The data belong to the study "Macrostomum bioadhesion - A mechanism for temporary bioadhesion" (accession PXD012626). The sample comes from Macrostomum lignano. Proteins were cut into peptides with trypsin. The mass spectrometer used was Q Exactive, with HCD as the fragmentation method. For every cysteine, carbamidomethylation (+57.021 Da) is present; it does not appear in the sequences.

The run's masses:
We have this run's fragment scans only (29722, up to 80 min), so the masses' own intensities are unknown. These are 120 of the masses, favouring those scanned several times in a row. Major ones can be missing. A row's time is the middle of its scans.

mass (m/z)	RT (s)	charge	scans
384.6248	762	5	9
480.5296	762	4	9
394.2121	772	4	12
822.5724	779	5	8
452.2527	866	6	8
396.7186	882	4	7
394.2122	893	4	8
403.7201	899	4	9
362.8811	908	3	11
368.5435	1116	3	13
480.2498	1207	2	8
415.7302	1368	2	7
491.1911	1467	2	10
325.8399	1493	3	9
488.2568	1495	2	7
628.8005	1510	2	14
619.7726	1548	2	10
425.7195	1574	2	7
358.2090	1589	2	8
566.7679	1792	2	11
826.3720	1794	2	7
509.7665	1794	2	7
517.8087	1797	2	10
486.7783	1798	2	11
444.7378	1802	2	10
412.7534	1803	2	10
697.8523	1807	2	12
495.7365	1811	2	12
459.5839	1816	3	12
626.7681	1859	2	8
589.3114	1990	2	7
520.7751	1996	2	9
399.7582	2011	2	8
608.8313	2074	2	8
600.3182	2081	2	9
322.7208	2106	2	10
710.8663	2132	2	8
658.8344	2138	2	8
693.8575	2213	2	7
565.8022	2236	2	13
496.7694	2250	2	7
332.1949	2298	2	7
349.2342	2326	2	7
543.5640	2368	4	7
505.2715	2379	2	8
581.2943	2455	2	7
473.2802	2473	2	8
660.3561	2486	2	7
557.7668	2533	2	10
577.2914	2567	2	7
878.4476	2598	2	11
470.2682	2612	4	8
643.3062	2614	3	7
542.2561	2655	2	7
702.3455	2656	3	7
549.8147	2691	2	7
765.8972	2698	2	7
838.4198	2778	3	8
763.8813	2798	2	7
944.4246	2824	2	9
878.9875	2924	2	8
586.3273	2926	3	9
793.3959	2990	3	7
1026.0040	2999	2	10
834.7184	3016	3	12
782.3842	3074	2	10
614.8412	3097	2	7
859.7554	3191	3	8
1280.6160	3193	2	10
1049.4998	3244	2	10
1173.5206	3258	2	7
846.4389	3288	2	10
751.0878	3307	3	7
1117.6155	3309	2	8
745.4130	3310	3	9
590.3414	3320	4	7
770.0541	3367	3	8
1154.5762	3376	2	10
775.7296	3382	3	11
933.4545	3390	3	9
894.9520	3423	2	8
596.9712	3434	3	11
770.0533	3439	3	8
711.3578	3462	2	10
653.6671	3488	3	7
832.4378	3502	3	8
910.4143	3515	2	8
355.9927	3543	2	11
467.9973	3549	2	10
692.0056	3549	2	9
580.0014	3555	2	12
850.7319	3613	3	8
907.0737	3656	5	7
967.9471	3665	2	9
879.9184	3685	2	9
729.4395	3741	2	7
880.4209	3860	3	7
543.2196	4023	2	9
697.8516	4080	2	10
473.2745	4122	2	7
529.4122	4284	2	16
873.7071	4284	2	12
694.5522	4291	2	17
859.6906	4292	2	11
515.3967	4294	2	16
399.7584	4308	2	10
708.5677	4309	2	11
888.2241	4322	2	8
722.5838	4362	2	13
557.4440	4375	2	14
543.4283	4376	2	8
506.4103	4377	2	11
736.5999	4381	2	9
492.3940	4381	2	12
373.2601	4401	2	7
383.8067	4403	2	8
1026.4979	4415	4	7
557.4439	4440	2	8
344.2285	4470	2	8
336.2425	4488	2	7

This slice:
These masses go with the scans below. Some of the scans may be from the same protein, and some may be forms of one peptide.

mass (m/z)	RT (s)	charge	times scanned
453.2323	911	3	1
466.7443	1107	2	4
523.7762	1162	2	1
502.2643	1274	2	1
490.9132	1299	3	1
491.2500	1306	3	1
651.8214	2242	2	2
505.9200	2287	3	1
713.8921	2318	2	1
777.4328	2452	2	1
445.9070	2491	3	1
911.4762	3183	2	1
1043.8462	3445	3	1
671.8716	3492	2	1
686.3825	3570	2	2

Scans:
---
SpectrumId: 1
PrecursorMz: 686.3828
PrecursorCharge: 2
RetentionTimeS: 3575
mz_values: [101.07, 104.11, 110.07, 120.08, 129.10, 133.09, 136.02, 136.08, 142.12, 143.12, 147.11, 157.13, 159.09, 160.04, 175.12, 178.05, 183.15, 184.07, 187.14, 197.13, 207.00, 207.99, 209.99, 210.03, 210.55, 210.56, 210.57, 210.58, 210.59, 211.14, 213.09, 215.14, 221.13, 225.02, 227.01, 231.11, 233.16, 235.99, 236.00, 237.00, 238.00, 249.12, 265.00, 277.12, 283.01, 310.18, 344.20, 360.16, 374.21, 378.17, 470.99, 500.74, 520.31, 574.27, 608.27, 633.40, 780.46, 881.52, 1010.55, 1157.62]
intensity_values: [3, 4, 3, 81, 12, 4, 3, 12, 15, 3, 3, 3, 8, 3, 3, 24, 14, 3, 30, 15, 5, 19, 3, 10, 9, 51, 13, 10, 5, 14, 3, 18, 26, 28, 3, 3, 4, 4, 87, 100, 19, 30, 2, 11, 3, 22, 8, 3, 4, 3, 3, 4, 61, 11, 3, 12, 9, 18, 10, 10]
Fragment ions:
120.08: F immonium
129.10: y1-H2O
136.08: Y immonium
147.11: y1
187.14: a2
197.13: b2-H2O
215.14: b2
310.18: y2
344.20: b3-H2O
360.16: int. TFE-H2O
374.21: int. PIY
378.17: int. TFE
520.31: y4
633.40: y5
780.46: y6
881.52: y7
1010.55: y8
1157.62: y9
Interpretation: ITFETFLPIYK
P(correct): 99%
Protein: EF-hand domain-containing protein (BOX15_Mlig006818g2, A0A267DJQ2)

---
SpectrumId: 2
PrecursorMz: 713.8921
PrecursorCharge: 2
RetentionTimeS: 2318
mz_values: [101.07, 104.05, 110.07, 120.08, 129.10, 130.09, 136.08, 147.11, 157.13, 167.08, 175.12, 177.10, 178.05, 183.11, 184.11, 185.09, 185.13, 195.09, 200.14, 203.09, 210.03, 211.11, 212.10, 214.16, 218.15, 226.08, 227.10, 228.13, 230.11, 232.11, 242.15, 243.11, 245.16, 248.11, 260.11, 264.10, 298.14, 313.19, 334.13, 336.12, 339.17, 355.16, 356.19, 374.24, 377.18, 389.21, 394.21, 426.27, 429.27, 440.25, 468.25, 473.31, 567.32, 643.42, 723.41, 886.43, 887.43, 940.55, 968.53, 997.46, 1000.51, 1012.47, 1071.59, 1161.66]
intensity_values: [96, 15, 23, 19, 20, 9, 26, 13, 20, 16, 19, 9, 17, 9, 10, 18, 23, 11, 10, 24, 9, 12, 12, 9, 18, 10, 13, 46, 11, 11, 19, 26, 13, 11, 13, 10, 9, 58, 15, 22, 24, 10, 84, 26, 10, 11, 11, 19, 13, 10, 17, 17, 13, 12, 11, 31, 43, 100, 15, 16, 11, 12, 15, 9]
Fragment ions:
101.07: Q immonium
104.05: M immonium
129.10: y1-H2O
130.09: y1-NH3
147.11: y1
200.14: a2
211.11: b2-NH3
218.15: y2
228.13: b2
242.15: int. AGL
298.14: int. PEA
339.17: b3-NH3
355.16: int. PEAG
356.19: b3
374.24: y4
468.25: int. PEAGL
473.31: y5
567.32: int. PEAGLV
643.42: y7
940.55: y10
1071.59: y11
Interpretation: LNQMPEAGLVGVAK
P(correct): 99%
Protein: Phosphate carrier protein, mitochondrial (A0A1I8IM90)

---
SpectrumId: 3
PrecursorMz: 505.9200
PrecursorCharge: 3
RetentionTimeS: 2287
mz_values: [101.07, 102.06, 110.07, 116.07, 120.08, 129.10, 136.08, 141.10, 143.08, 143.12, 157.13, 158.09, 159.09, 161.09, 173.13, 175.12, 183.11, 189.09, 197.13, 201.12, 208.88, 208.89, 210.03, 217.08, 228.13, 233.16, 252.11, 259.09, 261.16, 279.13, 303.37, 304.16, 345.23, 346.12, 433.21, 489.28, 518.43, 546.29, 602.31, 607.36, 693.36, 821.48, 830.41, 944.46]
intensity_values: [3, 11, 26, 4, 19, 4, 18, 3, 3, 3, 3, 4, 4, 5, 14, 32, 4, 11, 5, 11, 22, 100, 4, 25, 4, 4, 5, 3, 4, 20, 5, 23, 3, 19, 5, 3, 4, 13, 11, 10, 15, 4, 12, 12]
Fragment ions:
102.06: E immonium
110.07: H immonium
120.08: F immonium
158.09: y1-NH3
173.13: a2
175.12: y1
183.11: b2-H2O
201.12: b2
304.16: y2
346.12: int. SEE
433.21: y3
546.29: y4
693.36: y5
830.41: y6
944.46: y7
Interpretation: ISEEINHFIEER
P(correct): 99%
Protein: Catenin alpha (BOX15_Mlig012233g1, A0A267GZ35)

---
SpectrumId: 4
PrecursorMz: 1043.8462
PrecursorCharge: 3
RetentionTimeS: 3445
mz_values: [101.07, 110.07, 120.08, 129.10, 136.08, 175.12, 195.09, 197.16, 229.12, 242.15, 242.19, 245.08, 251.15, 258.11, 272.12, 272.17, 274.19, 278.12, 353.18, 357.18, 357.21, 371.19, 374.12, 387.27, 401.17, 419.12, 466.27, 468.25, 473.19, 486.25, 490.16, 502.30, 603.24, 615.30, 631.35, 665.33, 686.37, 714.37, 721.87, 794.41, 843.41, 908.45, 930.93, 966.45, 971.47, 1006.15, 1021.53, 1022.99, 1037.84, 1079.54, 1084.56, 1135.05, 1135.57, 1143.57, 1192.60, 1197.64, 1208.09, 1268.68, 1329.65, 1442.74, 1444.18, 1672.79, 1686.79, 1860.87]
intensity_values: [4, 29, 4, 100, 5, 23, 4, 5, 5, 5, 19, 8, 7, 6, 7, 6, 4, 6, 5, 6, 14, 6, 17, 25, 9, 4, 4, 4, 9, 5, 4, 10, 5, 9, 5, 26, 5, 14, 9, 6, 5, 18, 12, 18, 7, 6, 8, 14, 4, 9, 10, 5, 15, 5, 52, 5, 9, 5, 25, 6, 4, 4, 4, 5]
Fragment ions:
101.07: Q immonium
110.07: H immonium
136.08: Y immonium
175.12: y1
195.09: int. HG
229.12: int. EV
242.15: int. QL
242.19: b2
245.08: int. DE
251.15: int. IH
258.11: int. EQ
274.19: y2
353.18: int. EQL-H2O
357.18: int. VEQ
357.21: b3
371.19: int. EQL
374.12: int. DEE
387.27: y3
419.12: int. GMDD
468.25: b4-H2O
473.19: int. DEEV
486.25: b4
502.30: y4
615.30: b5
631.35: y5
665.33: y11^2
686.37: a6
714.37: b6
721.87: y12^2
794.41: y6
843.41: b7
908.45: y7
930.93: y16^2
966.45: y17^2
971.47: b8
1021.53: y8
1022.99: y18^2
1037.84: p-NH3^3
1079.54: y19^2
1084.56: b9
1135.05: y20-NH3^2
1135.57: y9
1143.57: y20^2
1192.60: y10
1197.64: b10
1208.09: y21^2
1268.68: b11
1329.65: y11
1442.74: y12
1444.18: y25^2
1672.79: y14
1686.79: b15
1860.87: y16
Interpretation: LKDEEVEQLLAGMDDIHGNINYEDLVR selected as M+1
P(correct): 99%
Protein: EF-hand domain-containing protein (BOX15_Mlig006818g2, A0A267DJQ2)

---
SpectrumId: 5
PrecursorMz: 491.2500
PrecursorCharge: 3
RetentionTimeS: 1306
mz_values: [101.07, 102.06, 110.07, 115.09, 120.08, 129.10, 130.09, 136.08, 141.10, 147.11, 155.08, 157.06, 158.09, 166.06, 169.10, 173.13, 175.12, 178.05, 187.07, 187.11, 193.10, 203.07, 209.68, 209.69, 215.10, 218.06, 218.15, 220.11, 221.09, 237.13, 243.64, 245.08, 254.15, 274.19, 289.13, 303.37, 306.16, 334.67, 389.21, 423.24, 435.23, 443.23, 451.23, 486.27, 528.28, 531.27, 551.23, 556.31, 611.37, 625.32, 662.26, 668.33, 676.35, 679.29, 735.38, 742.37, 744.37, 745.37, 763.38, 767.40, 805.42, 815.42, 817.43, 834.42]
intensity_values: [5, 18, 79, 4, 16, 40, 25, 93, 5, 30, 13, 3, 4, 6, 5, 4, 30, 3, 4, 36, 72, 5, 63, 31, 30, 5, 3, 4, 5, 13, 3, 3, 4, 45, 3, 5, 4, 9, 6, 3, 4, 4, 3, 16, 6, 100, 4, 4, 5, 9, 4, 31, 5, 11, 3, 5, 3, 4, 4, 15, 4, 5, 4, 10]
Fragment ions:
101.07: Q immonium
102.06: E immonium
158.09: y1-NH3
169.10: b2-NH3
175.12: y1
243.64: y4^2
274.19: y2
389.21: y3
443.23: b4
486.27: y4
556.31: b5
742.37: b7
Interpretation: KGQEIADENPDVR selected as M+1
P(correct): 80%
Alternatives: something unlisted, 20%
Protein: Catenin alpha (BOX15_Mlig012233g1, A0A267GZ35), if the peptide is right

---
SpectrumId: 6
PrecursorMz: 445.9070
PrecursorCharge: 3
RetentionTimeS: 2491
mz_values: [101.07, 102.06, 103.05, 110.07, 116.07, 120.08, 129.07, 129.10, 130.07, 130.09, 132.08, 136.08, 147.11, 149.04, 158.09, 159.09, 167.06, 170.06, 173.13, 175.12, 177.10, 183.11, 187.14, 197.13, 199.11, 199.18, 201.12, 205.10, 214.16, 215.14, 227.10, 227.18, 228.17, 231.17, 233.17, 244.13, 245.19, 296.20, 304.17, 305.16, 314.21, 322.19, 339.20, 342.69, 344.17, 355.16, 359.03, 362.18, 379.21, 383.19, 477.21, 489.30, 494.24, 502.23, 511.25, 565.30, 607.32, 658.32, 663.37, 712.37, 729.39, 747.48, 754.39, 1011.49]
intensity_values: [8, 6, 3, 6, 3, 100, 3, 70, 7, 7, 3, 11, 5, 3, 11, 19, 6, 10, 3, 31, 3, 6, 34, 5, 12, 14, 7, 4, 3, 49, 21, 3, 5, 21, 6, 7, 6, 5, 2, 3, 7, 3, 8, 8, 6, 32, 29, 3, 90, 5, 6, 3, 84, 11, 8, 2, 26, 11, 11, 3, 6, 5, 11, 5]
Fragment ions:
101.07: Q immonium
102.06: E immonium
120.08: F immonium
158.09: y1-NH3
175.12: y1
177.10: int. GF-CO
199.11: int. PE-CO
205.10: int. GF
227.10: int. PE
228.17: b2
304.17: y5^2
305.16: y2-NH3
322.19: y2
355.16: int. PEQ
362.18: y3-NH3
379.21: y3
477.21: y4-NH3
494.24: y4
502.23: int. PEQF
565.30: b5-NH3
607.32: y5
712.37: b6-NH3
729.39: b6
754.39: y6
1011.49: y8
Interpretation: VKPEQFIDGFR
P(correct): 98%
Protein: EF-hand domain-containing protein (BOX15_Mlig006818g2, A0A267DJQ2)

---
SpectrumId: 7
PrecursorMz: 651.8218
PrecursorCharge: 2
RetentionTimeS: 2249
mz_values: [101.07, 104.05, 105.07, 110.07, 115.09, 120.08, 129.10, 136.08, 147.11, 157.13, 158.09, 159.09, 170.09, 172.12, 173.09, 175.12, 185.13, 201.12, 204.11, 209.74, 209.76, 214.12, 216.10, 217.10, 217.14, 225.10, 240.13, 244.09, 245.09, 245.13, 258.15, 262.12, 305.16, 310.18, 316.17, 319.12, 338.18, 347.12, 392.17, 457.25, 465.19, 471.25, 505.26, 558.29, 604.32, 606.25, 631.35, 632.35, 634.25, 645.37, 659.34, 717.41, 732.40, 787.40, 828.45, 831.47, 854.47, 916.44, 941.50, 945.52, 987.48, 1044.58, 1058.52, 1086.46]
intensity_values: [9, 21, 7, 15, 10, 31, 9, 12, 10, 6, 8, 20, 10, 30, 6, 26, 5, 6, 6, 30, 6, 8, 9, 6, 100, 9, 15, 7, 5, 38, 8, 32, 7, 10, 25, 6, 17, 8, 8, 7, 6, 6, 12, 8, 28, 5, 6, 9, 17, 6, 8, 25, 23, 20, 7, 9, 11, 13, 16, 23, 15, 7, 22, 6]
Fragment ions:
104.05: M immonium
120.08: F immonium
129.10: y1-H2O
136.08: Y immonium
147.11: y1
217.14: a2
245.13: b2
310.18: y2
316.17: b3
457.25: y3
558.29: y4
659.34: y5
787.40: y7
916.44: y8
987.48: y9
1058.52: y10
Interpretation: MLAAEGATTFYK
P(correct): 99%
Protein: Phosphate carrier protein, mitochondrial (A0A1I8IM90)

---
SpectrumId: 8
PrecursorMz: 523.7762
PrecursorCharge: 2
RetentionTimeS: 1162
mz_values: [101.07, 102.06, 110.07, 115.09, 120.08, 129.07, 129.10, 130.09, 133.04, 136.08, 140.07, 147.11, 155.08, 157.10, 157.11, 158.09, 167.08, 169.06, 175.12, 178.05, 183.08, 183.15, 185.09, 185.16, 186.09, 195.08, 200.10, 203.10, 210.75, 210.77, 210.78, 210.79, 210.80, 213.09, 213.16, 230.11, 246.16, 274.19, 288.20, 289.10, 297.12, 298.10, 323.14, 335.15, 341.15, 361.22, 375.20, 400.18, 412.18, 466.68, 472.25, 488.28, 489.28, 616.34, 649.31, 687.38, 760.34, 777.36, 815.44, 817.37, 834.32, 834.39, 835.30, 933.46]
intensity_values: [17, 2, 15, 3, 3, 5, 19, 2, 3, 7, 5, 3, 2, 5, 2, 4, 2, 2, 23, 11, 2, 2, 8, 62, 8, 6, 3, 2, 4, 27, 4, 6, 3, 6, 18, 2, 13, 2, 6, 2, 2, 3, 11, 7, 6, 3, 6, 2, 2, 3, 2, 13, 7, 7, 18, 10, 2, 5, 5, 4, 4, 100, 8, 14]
Fragment ions:
101.07: Q immonium
129.10: int. VG-CO
133.04: C(cam) immonium
157.10: int. VG
157.11: y1-H2O
158.09: y1-NH3
175.12: y1
185.16: a2
186.09: int. GQ
213.16: b2
274.19: y2
289.10: int. QC
361.22: y3
472.25: y4-NH3
489.28: y4
649.31: y5
760.34: y6-NH3
777.36: y6
817.37: y7-NH3
834.39: y7
933.46: y8
Interpretation: IVGQCQSVR
P(correct): 99%
Protein: Catenin alpha (BOX15_Mlig012233g1, A0A267GZ35)

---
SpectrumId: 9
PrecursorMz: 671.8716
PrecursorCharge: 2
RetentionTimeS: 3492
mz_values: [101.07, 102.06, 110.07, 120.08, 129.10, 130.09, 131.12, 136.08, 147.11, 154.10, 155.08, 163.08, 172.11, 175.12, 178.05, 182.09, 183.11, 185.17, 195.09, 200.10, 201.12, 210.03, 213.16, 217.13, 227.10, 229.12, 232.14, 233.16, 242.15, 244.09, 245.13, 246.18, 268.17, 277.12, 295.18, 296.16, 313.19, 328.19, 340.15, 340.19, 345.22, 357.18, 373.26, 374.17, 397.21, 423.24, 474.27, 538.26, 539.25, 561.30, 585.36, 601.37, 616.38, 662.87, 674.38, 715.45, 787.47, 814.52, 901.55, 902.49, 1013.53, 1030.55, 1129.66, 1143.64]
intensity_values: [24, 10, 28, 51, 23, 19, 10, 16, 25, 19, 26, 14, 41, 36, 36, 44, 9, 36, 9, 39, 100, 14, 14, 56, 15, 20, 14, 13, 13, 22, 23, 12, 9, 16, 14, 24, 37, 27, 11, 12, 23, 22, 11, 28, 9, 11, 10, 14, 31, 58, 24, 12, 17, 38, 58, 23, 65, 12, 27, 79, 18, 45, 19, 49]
Fragment ions:
101.07: a1
102.06: E immonium
172.11: a2
175.12: y1
182.09: b2-H2O
183.11: int. LS-H2O
200.10: b2
201.12: int. LS
229.12: int. DL
232.14: y2
242.15: int. LQ
244.09: int. QD
295.18: b3-H2O
296.16: b3-NH3
313.19: b3
345.22: y3
357.18: int. LQD
423.24: b4-H2O
474.27: y4
538.26: b5-H2O
539.25: b5-NH3
561.30: y5
662.87: p-H2O^2
674.38: y6
787.47: y7
902.49: y8
1013.53: y9-NH3
1030.55: y9
1143.64: y10
Interpretation: QALQDLLSELGR
P(correct): 99%
Protein: Catenin alpha (BOX15_Mlig012233g1, A0A267GZ35)

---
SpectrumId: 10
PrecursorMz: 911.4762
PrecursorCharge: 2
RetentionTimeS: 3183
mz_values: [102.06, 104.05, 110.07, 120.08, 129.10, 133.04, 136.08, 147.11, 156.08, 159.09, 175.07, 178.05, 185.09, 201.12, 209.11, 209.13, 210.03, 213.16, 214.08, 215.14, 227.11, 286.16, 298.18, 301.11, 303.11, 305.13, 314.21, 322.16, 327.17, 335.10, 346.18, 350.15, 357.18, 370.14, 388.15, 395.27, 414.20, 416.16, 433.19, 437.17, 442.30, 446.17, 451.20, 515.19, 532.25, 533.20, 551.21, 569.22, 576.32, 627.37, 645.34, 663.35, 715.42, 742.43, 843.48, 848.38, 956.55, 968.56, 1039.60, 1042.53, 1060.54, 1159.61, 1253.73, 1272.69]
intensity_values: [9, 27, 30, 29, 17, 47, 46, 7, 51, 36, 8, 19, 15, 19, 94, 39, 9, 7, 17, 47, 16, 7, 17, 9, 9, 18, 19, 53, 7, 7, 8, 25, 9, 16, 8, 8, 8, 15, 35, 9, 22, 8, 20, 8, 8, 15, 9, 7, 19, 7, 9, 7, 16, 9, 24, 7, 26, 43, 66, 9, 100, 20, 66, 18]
Fragment ions:
129.10: y1-H2O
136.08: Y immonium
147.11: y1
159.09: W immonium
201.12: y2-NH3
298.18: int. VPT
314.21: int. TVL
322.16: a2
327.17: int. PTQ
350.15: b2
414.20: int. PTQS
433.19: b3-H2O
451.20: b3
532.25: b4-H2O
576.32: y5
645.34: b5-H2O
663.35: b5
1042.53: y10-H2O
1060.54: y10
1159.61: y11
1272.69: y12
Interpretation: WYTVLVPTQSAWTAAK
P(correct): 90%
Protein: FAS1 domain-containing protein (A0A1I8JED0)

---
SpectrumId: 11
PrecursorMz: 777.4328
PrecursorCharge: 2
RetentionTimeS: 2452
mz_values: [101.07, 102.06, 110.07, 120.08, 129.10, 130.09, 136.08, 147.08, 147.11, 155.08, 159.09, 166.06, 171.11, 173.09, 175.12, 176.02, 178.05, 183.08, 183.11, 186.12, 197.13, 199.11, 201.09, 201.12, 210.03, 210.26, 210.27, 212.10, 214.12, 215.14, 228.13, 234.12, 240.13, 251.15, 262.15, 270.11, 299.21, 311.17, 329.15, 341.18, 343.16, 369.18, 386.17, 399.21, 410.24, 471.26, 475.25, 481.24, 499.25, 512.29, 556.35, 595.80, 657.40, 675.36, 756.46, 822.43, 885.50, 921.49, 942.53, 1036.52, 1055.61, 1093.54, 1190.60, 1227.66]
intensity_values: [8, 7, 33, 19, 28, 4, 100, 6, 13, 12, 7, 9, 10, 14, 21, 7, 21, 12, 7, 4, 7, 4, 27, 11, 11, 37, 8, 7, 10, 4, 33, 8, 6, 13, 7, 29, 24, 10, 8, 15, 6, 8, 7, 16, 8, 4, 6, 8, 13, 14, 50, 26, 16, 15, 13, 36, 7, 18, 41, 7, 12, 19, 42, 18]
Fragment ions:
102.06: E immonium
129.10: y1-H2O
130.09: y1-NH3
147.11: y1
171.11: b2
212.10: int. PGG
214.12: int. GGV
228.13: b3
311.17: int. PGGV
329.15: int. GVGD
343.16: int. GDIG
410.24: int. PGGVV
471.26: a6
481.24: b6-H2O
499.25: b6
556.35: y6
657.40: y7
756.46: y8
885.50: y9
942.53: y10
1055.61: y11
1227.66: y13
Interpretation: IGGVGDIGEVTPGGVVK
P(correct): 99%
Protein: DIRP domain-containing protein (BOX15_Mlig002749g1, A0A267GN63)

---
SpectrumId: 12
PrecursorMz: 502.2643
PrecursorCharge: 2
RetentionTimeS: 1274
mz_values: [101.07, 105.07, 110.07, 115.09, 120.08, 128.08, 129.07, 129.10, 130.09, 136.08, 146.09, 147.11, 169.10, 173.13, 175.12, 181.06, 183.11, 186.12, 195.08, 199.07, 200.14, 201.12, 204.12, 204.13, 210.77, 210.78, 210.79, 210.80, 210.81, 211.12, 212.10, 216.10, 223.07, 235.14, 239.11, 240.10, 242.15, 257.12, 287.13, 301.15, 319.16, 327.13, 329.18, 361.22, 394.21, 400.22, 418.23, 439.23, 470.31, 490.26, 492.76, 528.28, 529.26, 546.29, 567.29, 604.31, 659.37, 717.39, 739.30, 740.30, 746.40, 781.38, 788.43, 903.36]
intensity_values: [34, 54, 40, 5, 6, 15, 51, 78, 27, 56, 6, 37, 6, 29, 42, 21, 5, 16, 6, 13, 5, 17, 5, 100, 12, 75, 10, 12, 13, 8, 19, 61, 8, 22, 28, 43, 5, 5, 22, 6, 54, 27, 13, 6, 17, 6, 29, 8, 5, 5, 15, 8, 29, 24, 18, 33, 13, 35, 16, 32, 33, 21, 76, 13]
Fragment ions:
101.07: Q immonium
175.12: y1
199.07: b2-NH3
216.10: b2
287.13: b3
361.22: y3
400.22: b4
490.26: y4
604.31: y5
717.39: y6
788.43: y7
Interpretation: SQALNESVR
P(correct): 90%
Protein: Catenin alpha (BOX15_Mlig012233g1, A0A267GZ35)
Likely also present: QQSLQVDGK (2+), giving y1 147.11, y2 204.13, b2 257.12, y3 319.16, y4 418.23, y5 546.29, y6 659.37, y7 746.40

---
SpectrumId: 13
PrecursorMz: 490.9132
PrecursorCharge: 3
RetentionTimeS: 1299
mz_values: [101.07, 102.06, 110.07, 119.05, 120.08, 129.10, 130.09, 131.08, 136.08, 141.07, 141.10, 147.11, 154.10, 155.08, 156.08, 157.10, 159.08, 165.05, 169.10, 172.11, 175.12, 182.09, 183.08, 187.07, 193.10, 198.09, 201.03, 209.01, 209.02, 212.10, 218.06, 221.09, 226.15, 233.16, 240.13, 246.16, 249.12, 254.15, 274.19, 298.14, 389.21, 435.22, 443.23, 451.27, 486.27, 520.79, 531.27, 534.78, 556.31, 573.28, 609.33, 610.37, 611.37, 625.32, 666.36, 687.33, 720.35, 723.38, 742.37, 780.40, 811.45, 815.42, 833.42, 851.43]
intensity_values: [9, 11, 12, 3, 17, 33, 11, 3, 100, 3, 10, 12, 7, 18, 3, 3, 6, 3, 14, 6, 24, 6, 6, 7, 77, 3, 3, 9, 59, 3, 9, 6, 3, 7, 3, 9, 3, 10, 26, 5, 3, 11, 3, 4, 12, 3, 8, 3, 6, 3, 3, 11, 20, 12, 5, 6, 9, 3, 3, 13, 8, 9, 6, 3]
Fragment ions:
101.07: Q immonium
102.06: E immonium
169.10: b2-NH3
175.12: y1
274.19: y2
389.21: y3
443.23: b4
486.27: y4
556.31: b5
609.33: b6-H2O
742.37: b7
Interpretation: KGQEIADENPDVR
P(correct): 90%
Protein: Catenin alpha (BOX15_Mlig012233g1, A0A267GZ35)

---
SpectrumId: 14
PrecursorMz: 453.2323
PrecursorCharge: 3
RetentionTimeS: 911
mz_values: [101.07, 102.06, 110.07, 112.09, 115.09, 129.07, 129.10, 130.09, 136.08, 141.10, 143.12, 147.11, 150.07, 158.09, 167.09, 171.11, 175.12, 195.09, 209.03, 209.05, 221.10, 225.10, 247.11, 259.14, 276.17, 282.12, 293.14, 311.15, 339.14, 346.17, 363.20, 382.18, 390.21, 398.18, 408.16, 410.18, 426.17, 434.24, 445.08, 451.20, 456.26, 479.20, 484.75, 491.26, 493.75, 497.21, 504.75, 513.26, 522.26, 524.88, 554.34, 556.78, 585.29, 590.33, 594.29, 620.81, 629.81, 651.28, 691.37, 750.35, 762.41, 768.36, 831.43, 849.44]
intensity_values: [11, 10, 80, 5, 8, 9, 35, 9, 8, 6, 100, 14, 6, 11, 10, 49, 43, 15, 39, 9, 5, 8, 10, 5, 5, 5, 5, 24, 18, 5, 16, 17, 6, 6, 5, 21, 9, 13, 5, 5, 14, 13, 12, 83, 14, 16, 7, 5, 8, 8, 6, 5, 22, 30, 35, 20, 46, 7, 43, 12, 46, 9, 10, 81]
Fragment ions:
101.07: int. AG-CO
110.07: H immonium
112.09: R-NH3 immonium
129.07: int. AG
143.12: a2
158.09: y1-NH3
167.09: int. GH-CO
171.11: b2
175.12: y1
195.09: int. GH
225.10: int. HS
259.14: y2-NH3
276.17: y2
282.12: int. SGH
339.14: int. GSGH
346.17: y3-NH3
363.20: y3
434.24: y4
484.75: y10-H2O^2
491.26: y5
493.75: y10^2
513.26: y11-H2O^2
522.26: y11^2
556.78: y12-H2O^2
585.29: y13-H2O^2
590.33: y6
594.29: y13^2
620.81: y14-H2O^2
629.81: y14^2
691.37: y7
750.35: b9-H2O
762.41: y8
768.36: b9
831.43: y9-H2O
849.44: y9
Interpretation: VAGSGHSATVGASTR
P(correct): 99%
Protein: DIRP domain-containing protein (BOX15_Mlig002749g1, A0A267GN63)

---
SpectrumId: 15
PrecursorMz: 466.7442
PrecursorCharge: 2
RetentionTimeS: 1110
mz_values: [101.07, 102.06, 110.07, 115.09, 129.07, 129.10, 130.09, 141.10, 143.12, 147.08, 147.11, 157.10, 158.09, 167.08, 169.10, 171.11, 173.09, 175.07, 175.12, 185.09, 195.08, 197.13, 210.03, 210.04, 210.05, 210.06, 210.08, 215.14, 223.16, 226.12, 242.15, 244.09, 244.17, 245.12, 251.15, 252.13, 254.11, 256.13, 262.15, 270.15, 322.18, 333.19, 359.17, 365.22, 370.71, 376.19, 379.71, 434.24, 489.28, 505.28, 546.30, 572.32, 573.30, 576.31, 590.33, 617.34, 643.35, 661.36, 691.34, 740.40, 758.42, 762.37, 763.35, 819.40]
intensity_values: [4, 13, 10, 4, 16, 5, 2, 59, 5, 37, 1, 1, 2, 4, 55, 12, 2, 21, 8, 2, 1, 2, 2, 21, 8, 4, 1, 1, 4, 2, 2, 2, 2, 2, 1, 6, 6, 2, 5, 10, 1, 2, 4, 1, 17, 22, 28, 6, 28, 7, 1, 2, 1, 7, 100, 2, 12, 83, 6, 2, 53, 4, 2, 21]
Fragment ions:
143.12: a2
158.09: y1-NH3
171.11: b2
175.12: y1
242.15: b3
333.19: y3
434.24: y4
505.28: y5
576.31: y6
691.34: y7
762.37: y8
819.40: y9
Interpretation: IGADAATTGR
P(correct): 90%
Protein: FAS1 domain-containing protein (A0A1I8JED0)

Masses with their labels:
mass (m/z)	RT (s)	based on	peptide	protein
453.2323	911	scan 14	VAGSGHSATVGASTR	DIRP domain-containing protein (A0A267GN63)
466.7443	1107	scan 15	IGADAATTGR	FAS1 domain-containing protein (A0A1I8JED0)
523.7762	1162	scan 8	IVGQCQSVR	Catenin alpha (A0A267GZ35)
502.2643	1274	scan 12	SQALNESVR	Catenin alpha (A0A267GZ35)
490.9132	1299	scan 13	KGQEIADENPDVR	Catenin alpha (A0A267GZ35)
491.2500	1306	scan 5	KGQEIADENPDVR selected as M+1 (uncertain)	Catenin alpha (A0A267GZ35), if the peptide is right
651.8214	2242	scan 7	MLAAEGATTFYK	Phosphate carrier protein, mitochondrial (A0A1I8IM90)
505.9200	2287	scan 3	ISEEINHFIEER	Catenin alpha (A0A267GZ35)
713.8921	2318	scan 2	LNQMPEAGLVGVAK	Phosphate carrier protein, mitochondrial (A0A1I8IM90)
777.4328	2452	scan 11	IGGVGDIGEVTPGGVVK	DIRP domain-containing protein (A0A267GN63)
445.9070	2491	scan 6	VKPEQFIDGFR	EF-hand domain-containing protein (A0A267DJQ2)
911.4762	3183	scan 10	WYTVLVPTQSAWTAAK	FAS1 domain-containing protein (A0A1I8JED0)
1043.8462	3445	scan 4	LKDEEVEQLLAGMDDIHGNINYEDLVR selected as M+1	EF-hand domain-containing protein (A0A267DJQ2)
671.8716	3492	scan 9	QALQDLLSELGR	Catenin alpha (A0A267GZ35)
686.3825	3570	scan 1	ITFETFLPIYK	EF-hand domain-containing protein (A0A267DJQ2)

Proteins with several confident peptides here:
- Scans 1, 4 and 6: 3 peptides of EF-hand domain-containing protein (BOX15_Mlig006818g2, A0A267DJQ2). These scans cover residues 73-83, 92-102 and 128-154 of its 159 residues.
- Scans 2 and 7: 2 peptides of Phosphate carrier protein, mitochondrial (A0A1I8IM90). These scans cover residues 315-326 and 399-412 of its 1106 residues.
- Scans 3, 8, 9, 12 and 13: 5 peptides of Catenin alpha (BOX15_Mlig012233g1, A0A267GZ35). These scans cover residues 90-102, 346-366, 374-382 and 709-720 of its 940 residues. Scan 5 may belong here too.
- Scans 10 and 15: 2 peptides of FAS1 domain-containing protein (A0A1I8JED0). These scans cover residues 128-137 and 275-290 of its 828 residues.
- Scans 11 and 14: 2 peptides of DIRP domain-containing protein (BOX15_Mlig002749g1, A0A267GN63). These scans cover residues 9-23 and 458-474 of its 715 residues.